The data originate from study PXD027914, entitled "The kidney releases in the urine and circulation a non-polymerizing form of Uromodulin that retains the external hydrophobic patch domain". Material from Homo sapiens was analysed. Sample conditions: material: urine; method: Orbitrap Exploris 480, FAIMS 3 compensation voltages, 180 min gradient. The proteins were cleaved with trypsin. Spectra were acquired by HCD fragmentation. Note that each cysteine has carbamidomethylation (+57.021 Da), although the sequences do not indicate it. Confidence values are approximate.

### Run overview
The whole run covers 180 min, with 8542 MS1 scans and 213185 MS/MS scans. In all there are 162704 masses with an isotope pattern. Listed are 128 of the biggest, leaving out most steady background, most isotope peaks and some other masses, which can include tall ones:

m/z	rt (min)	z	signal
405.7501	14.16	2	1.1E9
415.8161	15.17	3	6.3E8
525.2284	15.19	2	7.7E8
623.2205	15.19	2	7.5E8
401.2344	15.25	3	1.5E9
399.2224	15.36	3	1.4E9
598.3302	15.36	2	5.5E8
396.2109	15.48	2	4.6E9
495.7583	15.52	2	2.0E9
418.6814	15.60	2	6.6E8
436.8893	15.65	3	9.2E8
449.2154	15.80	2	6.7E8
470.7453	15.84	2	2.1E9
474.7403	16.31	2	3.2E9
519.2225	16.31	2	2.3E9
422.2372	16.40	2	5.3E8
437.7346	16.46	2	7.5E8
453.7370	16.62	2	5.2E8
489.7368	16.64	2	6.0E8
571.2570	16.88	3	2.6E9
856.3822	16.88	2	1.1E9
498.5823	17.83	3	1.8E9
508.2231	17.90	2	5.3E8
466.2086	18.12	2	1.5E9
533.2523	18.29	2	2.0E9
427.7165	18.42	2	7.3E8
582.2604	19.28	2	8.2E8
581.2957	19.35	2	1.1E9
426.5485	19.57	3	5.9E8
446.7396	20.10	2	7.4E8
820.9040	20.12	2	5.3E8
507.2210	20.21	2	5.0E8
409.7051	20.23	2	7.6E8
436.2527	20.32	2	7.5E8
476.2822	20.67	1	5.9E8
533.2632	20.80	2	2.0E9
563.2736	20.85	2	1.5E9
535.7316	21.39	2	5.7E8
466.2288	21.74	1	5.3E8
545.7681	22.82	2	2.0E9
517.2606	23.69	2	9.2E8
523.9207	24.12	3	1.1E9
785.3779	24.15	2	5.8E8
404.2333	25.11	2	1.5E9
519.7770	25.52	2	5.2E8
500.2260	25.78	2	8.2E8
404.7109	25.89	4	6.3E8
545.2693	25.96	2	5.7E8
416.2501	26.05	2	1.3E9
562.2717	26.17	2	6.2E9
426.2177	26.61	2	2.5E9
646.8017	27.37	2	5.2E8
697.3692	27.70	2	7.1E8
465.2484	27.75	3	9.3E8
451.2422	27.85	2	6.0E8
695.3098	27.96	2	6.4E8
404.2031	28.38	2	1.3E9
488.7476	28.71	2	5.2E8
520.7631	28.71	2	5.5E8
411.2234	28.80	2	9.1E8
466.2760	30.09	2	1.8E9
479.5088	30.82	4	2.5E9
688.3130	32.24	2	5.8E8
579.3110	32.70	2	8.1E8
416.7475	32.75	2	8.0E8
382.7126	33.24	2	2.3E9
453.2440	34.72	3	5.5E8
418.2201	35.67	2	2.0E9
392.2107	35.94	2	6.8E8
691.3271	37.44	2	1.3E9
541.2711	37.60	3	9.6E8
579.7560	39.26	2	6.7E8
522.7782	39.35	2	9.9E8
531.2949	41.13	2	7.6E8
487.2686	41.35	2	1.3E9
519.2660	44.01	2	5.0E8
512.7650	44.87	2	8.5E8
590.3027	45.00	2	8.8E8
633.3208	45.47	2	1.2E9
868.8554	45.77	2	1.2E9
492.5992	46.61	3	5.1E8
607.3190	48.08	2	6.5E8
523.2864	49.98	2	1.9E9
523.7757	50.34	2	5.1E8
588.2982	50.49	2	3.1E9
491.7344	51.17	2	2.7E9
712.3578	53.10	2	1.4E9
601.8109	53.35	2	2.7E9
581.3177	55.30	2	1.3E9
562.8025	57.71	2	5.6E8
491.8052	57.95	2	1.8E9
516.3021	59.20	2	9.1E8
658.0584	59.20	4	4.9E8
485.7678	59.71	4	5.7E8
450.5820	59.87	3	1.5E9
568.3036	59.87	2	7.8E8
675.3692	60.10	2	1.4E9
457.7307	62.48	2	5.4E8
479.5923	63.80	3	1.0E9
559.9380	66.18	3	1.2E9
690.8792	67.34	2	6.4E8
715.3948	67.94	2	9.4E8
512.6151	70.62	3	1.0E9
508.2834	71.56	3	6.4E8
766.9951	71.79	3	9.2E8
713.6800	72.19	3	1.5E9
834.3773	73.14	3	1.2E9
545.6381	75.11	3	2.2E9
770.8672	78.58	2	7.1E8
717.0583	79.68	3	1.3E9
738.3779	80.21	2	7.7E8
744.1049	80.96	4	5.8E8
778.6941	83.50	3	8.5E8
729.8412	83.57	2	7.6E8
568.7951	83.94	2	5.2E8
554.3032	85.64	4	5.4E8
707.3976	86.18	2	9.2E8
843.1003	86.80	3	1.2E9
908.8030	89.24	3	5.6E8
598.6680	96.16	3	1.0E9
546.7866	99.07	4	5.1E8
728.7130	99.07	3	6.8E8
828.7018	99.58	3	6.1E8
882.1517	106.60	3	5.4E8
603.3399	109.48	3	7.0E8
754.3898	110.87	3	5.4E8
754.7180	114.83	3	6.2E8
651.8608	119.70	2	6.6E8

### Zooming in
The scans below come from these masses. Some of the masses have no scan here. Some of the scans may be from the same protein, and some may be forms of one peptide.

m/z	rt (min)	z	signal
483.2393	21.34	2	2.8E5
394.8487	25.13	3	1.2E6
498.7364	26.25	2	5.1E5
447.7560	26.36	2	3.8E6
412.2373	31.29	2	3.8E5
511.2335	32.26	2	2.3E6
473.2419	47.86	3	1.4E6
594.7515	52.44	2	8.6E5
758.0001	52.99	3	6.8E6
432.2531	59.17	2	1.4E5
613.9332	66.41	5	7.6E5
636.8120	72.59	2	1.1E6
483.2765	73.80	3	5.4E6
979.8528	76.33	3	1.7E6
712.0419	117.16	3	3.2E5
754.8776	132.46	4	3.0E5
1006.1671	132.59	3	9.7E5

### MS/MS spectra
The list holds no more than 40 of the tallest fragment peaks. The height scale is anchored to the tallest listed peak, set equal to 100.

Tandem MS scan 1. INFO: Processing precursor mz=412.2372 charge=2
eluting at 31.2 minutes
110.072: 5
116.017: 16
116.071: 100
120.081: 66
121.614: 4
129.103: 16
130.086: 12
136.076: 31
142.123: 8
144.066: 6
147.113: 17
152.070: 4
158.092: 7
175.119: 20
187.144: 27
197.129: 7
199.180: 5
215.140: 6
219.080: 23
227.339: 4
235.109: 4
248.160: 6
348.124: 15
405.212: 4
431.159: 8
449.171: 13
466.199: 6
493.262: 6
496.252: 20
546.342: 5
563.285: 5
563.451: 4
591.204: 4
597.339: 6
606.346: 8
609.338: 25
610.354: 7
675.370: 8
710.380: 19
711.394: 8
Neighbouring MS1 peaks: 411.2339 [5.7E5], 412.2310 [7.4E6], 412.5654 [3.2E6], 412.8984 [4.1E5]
Interpreted peaks:
- 136.08: imm Y
- 158.09: y1-NH3
- 175.12: y1
- 187.14: a2
- 197.13: b2-H2O
- 215.14: b2
- 496.25: y4
- 609.34: y5
- 710.38: y6
Peptide: ITITGYR (confidence 75%)

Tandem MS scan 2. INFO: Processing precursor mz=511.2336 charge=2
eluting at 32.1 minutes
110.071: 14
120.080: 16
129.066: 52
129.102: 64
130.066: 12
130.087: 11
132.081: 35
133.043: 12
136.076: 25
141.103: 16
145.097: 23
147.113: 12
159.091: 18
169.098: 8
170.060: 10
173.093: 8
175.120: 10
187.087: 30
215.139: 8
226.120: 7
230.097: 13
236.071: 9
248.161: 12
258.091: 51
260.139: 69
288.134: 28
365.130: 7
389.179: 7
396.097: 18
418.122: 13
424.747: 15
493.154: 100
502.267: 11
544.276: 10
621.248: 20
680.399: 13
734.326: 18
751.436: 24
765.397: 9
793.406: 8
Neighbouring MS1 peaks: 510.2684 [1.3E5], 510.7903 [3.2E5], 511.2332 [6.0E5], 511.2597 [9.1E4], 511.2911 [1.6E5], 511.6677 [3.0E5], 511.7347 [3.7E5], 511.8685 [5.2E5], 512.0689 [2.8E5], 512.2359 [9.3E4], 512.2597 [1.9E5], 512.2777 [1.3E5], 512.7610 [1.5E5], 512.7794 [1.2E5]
Interpreted peaks:
- 133.04: imm C(cam)
- 159.09: imm W
- 236.07: y2
- 260.14: a2
- 288.13: b2
- 396.10: y3
- 418.12: int. PCC
- 493.15: y4
- 621.25: y5
- 734.33: y6
Peptide: TWLKPCCG (confidence 99%)
From: Arylsulfatase F (ARSF, P54793)

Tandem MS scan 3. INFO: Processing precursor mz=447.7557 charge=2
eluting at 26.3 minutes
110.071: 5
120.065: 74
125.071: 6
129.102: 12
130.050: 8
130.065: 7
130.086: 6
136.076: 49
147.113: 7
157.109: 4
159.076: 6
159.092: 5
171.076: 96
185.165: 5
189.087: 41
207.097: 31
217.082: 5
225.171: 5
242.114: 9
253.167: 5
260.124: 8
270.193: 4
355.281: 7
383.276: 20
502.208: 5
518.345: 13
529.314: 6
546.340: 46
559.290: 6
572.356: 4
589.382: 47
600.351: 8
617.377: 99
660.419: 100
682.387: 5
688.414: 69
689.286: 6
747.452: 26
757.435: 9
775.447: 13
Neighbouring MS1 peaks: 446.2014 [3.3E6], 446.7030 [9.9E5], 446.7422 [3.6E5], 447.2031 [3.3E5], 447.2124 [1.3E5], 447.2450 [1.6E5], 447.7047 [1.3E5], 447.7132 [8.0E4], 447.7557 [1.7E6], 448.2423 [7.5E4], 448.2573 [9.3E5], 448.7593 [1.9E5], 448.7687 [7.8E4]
Interpreted peaks:
- 120.07: y1
- 159.08: int. SA
- 171.08: b2-H2O
- 189.09: b2
- 242.11: b3-H2O
- 260.12: b3
- 270.19: int. RL
- 529.31: b5
- 617.38: y5-H2O
- 688.41: y6-H2O
- 747.45: a7
- 757.44: b7-H2O
- 775.45: b7
Peptide: TSARLFVT (confidence 85%)
From: Titin (TTN, Q8WZ42)

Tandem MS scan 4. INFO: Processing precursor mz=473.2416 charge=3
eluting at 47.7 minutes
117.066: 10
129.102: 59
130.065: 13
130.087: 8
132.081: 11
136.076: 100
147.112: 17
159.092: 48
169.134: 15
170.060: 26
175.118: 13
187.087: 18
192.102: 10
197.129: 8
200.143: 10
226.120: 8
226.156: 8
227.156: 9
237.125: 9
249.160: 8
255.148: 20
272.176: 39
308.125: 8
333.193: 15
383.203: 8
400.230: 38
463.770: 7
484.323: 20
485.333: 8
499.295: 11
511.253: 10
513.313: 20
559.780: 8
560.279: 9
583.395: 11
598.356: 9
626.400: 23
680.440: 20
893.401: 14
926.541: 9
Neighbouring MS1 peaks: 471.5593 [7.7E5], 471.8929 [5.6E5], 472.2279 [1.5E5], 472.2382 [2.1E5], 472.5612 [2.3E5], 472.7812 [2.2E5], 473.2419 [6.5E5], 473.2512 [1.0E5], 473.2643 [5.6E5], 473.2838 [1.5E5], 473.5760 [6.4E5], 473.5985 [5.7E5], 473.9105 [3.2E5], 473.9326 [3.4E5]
Interpreted peaks:
- 129.10: y1-H2O
- 130.09: y1-NH3
- 147.11: y1
- 159.09: imm W
- 272.18: a2
- 333.19: y2
- 511.25: y9 2+
- 559.78: y10 2+
- 560.28: y10 2+ M+1
- 893.40: y8
Peptide: WIPKDDSGSVWK (confidence 90%)
From: Arylsulfatase F (ARSF, P54793)
Likely interfering peptide: SGYLAGDKLLPQR, charge 3, m/z 473.26; its peaks: y1 175.12, b3 308.13, y3 400.23, y4 513.31, y5 626.40, y8 926.54

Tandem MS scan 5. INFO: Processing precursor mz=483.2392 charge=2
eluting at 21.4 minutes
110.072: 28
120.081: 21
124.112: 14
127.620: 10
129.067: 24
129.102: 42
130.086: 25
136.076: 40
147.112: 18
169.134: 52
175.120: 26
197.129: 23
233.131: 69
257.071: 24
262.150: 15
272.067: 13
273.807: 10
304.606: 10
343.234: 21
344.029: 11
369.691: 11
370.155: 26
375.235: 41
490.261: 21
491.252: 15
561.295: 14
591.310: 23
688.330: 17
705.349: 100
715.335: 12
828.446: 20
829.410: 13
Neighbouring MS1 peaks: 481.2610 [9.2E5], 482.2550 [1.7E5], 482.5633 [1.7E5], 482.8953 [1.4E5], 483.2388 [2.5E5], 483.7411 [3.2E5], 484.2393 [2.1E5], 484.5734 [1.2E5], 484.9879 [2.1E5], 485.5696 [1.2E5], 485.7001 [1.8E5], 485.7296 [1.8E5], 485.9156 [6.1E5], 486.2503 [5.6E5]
Interpreted peaks:
- 175.12: y1
- 197.13: b2-CH4SO
- 233.13: a2
- 262.15: y2
- 375.24: y3
- 490.26: y4
- 591.31: y5
- 688.33: y6-NH3
- 705.35: y6
Peptide: M[Oxidation]INTDLSR (confidence 98%)
From: Large ribosomal subunit protein uL4 (RPL4, P36578)

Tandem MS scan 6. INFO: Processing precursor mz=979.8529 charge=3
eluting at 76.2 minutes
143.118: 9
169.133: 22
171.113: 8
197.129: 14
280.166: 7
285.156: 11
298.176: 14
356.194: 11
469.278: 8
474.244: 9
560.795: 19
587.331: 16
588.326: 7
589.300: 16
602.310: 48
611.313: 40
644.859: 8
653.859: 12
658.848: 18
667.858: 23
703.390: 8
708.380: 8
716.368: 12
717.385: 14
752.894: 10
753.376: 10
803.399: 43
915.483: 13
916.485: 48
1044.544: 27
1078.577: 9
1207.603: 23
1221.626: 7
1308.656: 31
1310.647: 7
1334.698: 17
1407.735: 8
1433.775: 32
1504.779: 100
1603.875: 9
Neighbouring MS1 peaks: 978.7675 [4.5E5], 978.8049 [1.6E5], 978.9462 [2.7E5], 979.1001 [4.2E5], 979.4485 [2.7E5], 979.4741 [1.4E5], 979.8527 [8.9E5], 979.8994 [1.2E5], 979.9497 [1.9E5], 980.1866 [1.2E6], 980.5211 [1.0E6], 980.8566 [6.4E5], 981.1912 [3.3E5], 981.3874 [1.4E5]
Interpreted peaks:
- 143.12: a2
- 169.13: int. VP-CO
- 171.11: b2
- 197.13: int. VP
- 280.17: int. PVT-H2O
- 285.16: b3
- 298.18: int. PVT
- 356.19: b4
- 469.28: b5
- 474.24: y4
- 560.80: b10 2+
- 587.33: y5
- 589.30: int. PVTYQ
- 602.31: b11-H2O 2+
- 611.31: b11 2+
- 658.85: b12-H2O 2+
- 667.86: b12 2+
- 708.38: b13-H2O 2+
- 716.37: y6
- 717.39: b13 2+
- 752.89: y13 2+
- 803.40: y7
- 916.49: y8
- 1044.54: y9
- 1207.60: y10
- 1221.63: b11
- 1308.66: y11
- 1334.70: b12
- 1407.74: y12
- 1433.78: b13
- 1504.78: y13
Peptide: VANALKEHQETIVPVTYQLSELNQGR (confidence 99%)
From: Arylsulfatase F (ARSF, P54793)

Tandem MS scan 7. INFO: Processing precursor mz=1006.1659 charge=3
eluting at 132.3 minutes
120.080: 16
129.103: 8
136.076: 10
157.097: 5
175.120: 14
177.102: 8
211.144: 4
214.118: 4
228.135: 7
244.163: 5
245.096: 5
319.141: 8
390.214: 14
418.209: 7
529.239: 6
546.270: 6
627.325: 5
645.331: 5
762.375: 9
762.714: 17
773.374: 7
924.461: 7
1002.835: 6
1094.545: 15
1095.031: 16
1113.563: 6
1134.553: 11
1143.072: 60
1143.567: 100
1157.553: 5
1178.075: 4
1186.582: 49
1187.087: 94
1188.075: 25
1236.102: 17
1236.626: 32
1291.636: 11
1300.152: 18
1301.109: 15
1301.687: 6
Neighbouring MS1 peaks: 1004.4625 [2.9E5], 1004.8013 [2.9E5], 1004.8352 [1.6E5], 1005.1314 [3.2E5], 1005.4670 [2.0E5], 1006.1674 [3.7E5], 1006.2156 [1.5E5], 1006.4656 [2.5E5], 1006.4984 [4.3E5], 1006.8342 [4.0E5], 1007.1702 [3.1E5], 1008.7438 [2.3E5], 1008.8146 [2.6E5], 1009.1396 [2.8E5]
Interpreted peaks:
- 120.08: imm F
- 129.10: int. GV-CO
- 136.08: imm Y
- 157.10: int. GV
- 175.12: y1
- 177.10: a2
- 214.12: int. NV
- 228.14: int. VQ
- 319.14: b4
- 390.21: a5
- 418.21: b5
- 529.24: b6-NH3
- 546.27: b6
- 627.33: b7-H2O
- 645.33: b7
- 773.37: y5
- 924.46: y14 2+
- 1094.55: y17 2+
- 1113.56: b21-H2O 2+
- 1134.55: y18-NH3 2+
- 1143.07: y18 2+
- 1143.57: y18 2+ M+1
- 1178.08: y19-NH3 2+
- 1186.58: y19 2+
- 1187.09: y19 2+ M+1
- 1236.10: y20 2+
- 1291.64: y21-NH3 2+
- 1300.15: y21 2+
Peptide: GFGGVQVSPPNENVAIYNPFRPWWER (confidence 90%)
From: Pancreatic alpha-amylase (AMY2A, P04746)

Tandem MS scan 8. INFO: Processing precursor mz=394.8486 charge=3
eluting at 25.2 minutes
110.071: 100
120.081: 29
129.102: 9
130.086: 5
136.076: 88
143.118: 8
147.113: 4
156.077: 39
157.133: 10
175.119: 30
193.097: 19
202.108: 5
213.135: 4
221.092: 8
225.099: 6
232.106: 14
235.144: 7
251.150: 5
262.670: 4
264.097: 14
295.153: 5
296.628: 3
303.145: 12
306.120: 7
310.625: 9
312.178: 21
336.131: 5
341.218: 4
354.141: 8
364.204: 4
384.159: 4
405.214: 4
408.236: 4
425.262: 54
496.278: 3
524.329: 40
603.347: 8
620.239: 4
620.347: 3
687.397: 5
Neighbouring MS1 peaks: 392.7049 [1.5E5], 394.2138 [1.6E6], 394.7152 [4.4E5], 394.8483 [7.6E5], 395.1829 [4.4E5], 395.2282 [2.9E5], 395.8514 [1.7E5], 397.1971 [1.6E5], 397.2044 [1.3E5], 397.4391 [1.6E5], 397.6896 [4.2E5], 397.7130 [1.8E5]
Interpreted peaks:
- 110.07: imm H
- 120.08: imm F
- 156.08: y1
- 225.10: b2
- 303.15: y2
- 310.63: b5 2+
- 336.13: b3-H2O
- 354.14: b3
- 384.16: b6 2+
- 620.24: b5
Peptide: HSEHEFLFH (confidence 99%)
From: Arylsulfatase F (ARSF, P54793)

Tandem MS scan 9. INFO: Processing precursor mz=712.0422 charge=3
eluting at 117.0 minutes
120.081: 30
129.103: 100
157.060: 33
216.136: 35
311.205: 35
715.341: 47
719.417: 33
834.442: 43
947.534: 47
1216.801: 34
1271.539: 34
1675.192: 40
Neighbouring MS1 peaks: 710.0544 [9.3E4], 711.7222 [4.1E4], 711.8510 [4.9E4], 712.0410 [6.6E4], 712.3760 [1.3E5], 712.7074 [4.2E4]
Interpreted peaks:
- 120.08: imm F
- 216.14: b2
- 311.21: b3-H2O
- 719.42: y7
- 834.44: y8
- 947.53: y9
Peptide: SKIAEYMNHLIDIGVAGFR (confidence 60%)
From: Pancreatic alpha-amylase (AMY2A, P04746) (or a close relative), if the peptide is right

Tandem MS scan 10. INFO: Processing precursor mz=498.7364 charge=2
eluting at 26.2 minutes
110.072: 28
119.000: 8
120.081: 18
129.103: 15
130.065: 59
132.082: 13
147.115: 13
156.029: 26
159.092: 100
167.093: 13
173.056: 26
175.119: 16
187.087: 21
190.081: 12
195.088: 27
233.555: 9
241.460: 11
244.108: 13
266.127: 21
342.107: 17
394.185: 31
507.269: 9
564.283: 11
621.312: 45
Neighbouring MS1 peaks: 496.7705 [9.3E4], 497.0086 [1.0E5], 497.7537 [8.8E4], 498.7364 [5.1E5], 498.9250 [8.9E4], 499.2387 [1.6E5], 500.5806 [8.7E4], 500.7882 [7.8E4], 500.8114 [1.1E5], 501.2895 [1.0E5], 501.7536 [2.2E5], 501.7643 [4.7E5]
Interpreted peaks:
- 110.07: imm H
- 159.09: imm W
- 167.09: a2
- 173.06: y2-NH3
- 190.08: y2
- 195.09: b2
- 244.11: int. GW
- 266.13: b3
- 394.19: b4
- 507.27: b5
- 621.31: b7
Peptide: GHAQLGGWNG (confidence 99%)
From: Arylsulfatase F (ARSF, P54793)

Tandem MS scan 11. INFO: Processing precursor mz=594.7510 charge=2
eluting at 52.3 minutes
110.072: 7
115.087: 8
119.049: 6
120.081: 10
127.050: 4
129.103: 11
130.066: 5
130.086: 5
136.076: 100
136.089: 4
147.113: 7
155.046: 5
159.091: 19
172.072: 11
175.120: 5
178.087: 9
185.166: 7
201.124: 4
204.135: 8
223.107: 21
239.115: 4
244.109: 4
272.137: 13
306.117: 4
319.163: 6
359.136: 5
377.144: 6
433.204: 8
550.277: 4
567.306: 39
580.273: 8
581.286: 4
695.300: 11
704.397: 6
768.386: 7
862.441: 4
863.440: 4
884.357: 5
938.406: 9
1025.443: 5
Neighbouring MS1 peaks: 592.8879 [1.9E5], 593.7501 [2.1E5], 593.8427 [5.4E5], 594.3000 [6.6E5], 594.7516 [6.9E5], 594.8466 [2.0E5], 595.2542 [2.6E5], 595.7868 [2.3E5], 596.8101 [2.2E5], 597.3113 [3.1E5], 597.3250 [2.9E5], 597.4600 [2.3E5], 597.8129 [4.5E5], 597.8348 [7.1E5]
Interpreted peaks:
- 120.08: imm F
- 129.10: y1-H2O
- 130.09: y1-NH3
- 136.08: imm Y
- 147.11: y1
- 159.09: imm W
- 204.14: y2
- 223.11: a2
- 244.11: int. GW
- 319.16: y3
- 359.14: int. GWD
- 377.14: int. DFN
- 433.20: y4
- 580.27: y5
- 695.30: y6
- 938.41: y8
- 1025.44: y9
Peptide: YSGWDFNDGK (confidence 99%)
From: Pancreatic alpha-amylase (AMY2A, P04746) (or a close relative)

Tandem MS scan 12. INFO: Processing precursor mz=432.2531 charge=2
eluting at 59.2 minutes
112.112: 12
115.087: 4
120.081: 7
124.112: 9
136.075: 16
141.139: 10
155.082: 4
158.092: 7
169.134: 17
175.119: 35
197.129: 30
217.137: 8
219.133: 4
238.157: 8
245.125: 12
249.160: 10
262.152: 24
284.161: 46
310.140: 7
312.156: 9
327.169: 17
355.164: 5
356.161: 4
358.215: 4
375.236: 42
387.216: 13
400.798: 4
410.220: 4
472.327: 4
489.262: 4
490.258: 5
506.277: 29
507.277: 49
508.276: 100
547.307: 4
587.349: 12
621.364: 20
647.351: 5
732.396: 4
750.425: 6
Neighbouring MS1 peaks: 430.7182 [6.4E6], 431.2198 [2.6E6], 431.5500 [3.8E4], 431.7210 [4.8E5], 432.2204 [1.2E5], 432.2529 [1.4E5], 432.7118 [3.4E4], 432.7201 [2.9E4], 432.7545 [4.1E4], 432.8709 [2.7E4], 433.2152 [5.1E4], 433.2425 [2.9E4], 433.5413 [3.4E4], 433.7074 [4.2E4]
Interpreted peaks:
- 120.08: imm F
- 158.09: y1-NH3
- 175.12: y1
- 245.13: y2-NH3
- 262.15: y2
- 358.22: y3-NH3
- 375.24: y3
- 489.26: b4
- 490.26: y4
- 732.40: y6-H2O
- 750.43: y6
Peptide: LLFDLSR (confidence 95%)
From: Arylsulfatase F (ARSF, P54793) (or a close relative)

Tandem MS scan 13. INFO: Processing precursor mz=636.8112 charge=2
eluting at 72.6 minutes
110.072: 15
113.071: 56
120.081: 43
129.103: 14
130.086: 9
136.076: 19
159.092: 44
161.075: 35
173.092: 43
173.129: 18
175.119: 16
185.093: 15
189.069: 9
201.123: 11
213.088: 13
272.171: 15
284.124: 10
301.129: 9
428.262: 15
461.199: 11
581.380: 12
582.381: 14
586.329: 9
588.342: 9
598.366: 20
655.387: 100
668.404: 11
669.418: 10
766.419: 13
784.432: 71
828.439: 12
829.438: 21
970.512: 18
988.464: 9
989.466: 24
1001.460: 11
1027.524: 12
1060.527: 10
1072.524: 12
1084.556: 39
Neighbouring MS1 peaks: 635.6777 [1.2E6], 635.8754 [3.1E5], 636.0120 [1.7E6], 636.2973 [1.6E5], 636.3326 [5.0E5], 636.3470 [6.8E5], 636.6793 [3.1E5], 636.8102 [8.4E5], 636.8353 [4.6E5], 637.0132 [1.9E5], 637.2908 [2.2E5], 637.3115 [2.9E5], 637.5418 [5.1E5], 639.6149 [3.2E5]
Interpreted peaks:
- 159.09: imm W
- 161.08: a2
- 173.09: y2
- 189.07: b2
- 301.13: int. GGW
- 428.26: y4
- 598.37: y6
- 655.39: y7
- 766.42: y8-H2O
- 784.43: y8
- 970.51: y9
- 1001.46: b10
- 1027.52: y10
- 1084.56: y11
Peptide: GMGGWEGGIRVPG (confidence 99%)
From: Arylsulfatase F (ARSF, P54793) (or a close relative)

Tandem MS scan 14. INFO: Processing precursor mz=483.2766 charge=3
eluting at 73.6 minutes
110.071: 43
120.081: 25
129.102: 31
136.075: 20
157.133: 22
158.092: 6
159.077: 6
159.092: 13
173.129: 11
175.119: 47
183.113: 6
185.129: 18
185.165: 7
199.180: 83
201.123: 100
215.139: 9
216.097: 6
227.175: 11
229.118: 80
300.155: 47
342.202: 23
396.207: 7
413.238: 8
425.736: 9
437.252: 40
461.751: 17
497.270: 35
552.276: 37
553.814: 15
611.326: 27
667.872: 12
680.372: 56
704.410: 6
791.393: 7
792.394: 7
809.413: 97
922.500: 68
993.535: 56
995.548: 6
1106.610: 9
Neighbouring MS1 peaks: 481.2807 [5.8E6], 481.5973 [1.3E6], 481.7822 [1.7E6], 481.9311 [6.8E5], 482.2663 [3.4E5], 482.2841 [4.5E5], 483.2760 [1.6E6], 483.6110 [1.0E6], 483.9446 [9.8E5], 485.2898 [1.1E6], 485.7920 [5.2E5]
Interpreted peaks:
- 136.08: imm Y
- 157.13: int. LA-CO
- 158.09: y1-NH3
- 175.12: y1
- 185.13: int. LA
- 199.18: a2
- 201.12: int. LD-CO
- 227.18: b2
- 229.12: int. LD
- 300.16: int. DLA
- 342.20: b3
- 396.21: y6-H2O 2+
- 413.24: int. LDLA
- 437.25: y3
- 461.75: y7 2+
- 497.27: y8 2+
- 552.28: y4
- 553.81: y9 2+
- 611.33: y10 2+
- 667.87: y11 2+
- 680.37: y5
- 792.39: y6-NH3
- 809.41: y6
- 922.50: y7
- 993.54: y8
- 1106.61: y9
Peptide: LLDLALEKDYVR (confidence 99%)
From: Pancreatic alpha-amylase (AMY2A, P04746) (or a close relative)

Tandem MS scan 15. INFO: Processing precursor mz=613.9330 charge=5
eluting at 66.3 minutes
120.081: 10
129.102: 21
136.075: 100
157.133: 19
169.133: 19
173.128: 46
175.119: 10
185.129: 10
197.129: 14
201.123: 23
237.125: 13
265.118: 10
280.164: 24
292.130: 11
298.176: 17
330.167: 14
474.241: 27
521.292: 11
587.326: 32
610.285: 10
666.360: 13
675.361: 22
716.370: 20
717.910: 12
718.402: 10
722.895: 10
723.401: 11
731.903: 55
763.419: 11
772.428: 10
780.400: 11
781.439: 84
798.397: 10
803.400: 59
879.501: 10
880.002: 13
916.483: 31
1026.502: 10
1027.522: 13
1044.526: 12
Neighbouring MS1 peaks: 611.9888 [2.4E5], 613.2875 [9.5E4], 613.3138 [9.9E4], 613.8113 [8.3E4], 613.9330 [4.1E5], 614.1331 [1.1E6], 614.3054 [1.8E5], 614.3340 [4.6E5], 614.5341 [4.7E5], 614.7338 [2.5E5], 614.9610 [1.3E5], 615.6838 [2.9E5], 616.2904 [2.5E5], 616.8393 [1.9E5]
Relative to scan 6, this peptide measures about 128.09 Da heavier. The peaks in common include that scan's y4, y5, y6, y7 and y8. Moved by the same mass, divided by the ion's charge: that scan's b11 2+ to 675.36 (b12 2+ here), b12 2+ to 731.90 (b13 2+ here), b13 2+ to 781.44 (b14 2+ here).
Interpreted peaks:
- 136.08: imm Y
- 157.13: int. AL-CO
- 169.13: int. VP-CO
- 173.13: int. VT-CO
- 175.12: y1
- 185.13: int. AL
- 197.13: int. VP
- 201.12: int. VT
- 237.13: int. TY-CO
- 265.12: int. TY
- 280.16: int. PVT-H2O
- 292.13: int. YQ
- 298.18: int. PVT
- 330.17: int. LSE
- 474.24: y4
- 521.29: b14 3+
- 587.33: y5
- 666.36: b12-H2O 2+
- 675.36: b12 2+
- 716.37: y6
- 722.90: b13-H2O 2+
- 723.40: b13-H2O 2+ M+1
- 731.90: b13 2+
- 772.43: b14-H2O 2+
- 781.44: b14 2+
- 803.40: y7
- 879.50: b16 2+
- 880.00: b16 2+ M+1
- 916.48: y8
- 1027.52: y9-NH3
Peptide: KVANALKEHQETIVPVTYQLSELNQGR (confidence 90%)
From: Arylsulfatase F (ARSF, P54793)

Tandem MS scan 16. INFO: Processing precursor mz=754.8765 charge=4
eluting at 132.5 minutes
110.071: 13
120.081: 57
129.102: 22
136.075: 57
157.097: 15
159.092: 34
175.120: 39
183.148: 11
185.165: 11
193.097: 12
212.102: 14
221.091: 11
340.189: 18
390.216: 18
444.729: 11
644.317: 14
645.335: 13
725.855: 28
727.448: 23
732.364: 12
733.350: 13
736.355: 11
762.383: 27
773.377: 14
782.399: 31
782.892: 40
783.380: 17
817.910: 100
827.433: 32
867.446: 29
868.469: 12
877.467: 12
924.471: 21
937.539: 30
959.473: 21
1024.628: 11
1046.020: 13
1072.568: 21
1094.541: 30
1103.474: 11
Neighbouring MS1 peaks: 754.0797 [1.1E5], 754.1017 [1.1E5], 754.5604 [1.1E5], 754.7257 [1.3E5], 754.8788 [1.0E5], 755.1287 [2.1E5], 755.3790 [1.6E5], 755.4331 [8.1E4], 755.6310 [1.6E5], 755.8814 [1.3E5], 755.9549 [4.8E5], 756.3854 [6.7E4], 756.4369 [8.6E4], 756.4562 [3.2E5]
Same neutral mass as scan 7, in a different charge state and at about the same time. Shared peaks include scan 7's b7, y1, y5, y14 2+ and y17 2+.
Interpreted peaks:
- 120.08: imm F
- 129.10: int. GV-CO
- 136.08: imm Y
- 157.10: int. GV
- 159.09: imm W
- 175.12: y1
- 212.10: int. PN
- 644.32: y9 2+
- 645.34: b7
- 725.86: y10 2+
- 732.36: b8
- 762.38: y18 3+
- 773.38: y5
- 782.40: y11 2+
- 817.91: y12 2+
- 867.45: y13 2+
- 924.47: y14 2+
- 1046.02: y16 2+
- 1094.54: y17 2+
Peptide: GFGGVQVSPPNENVAIYNPFRPWWER (confidence 90%)
From: Pancreatic alpha-amylase (AMY2A, P04746)

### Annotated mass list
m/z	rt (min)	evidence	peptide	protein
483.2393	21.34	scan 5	M[Oxidation]INTDLSR	RPL4
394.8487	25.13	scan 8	HSEHEFLFH	ARSF
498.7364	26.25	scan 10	GHAQLGGWNG	ARSF
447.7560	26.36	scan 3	TSARLFVT	TTN
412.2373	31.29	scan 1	ITITGYR (uncertain)	-
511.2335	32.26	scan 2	TWLKPCCG	ARSF
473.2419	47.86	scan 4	WIPKDDSGSVWK	ARSF
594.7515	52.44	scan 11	YSGWDFNDGK	AMY2A (or a close relative)
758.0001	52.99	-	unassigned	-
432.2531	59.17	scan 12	LLFDLSR	ARSF (or a close relative)
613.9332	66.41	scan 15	KVANALKEHQETIVPVTYQLSELNQGR	ARSF
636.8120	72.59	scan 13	GMGGWEGGIRVPG	ARSF (or a close relative)
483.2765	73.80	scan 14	LLDLALEKDYVR	AMY2A (or a close relative)
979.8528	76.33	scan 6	VANALKEHQETIVPVTYQLSELNQGR	ARSF
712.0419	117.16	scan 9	SKIAEYMNHLIDIGVAGFR (uncertain)	AMY2A (or a close relative), if the peptide is right
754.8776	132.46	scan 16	GFGGVQVSPPNENVAIYNPFRPWWER	AMY2A
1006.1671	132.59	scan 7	GFGGVQVSPPNENVAIYNPFRPWWER	AMY2A

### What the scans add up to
- Scans 2, 4, 6, 8, 10, 12, 13 and 15: 8 peptides of Arylsulfatase F (ARSF, P54793). These scans cover residues 355-364, 371-383, 439-447, 458-469, 505-511 and 533-567 of its 590 residues. 2 of the peptides could also come from a close relative.
- Scans 7, 11, 14 and 16: 3 peptides of Pancreatic alpha-amylase (AMY2A, P04746). These scans cover residues 51-76, 146-155 and 180-191 of its 511 residues. 2 of the peptides could also come from a close relative. Scan 9 may belong here too.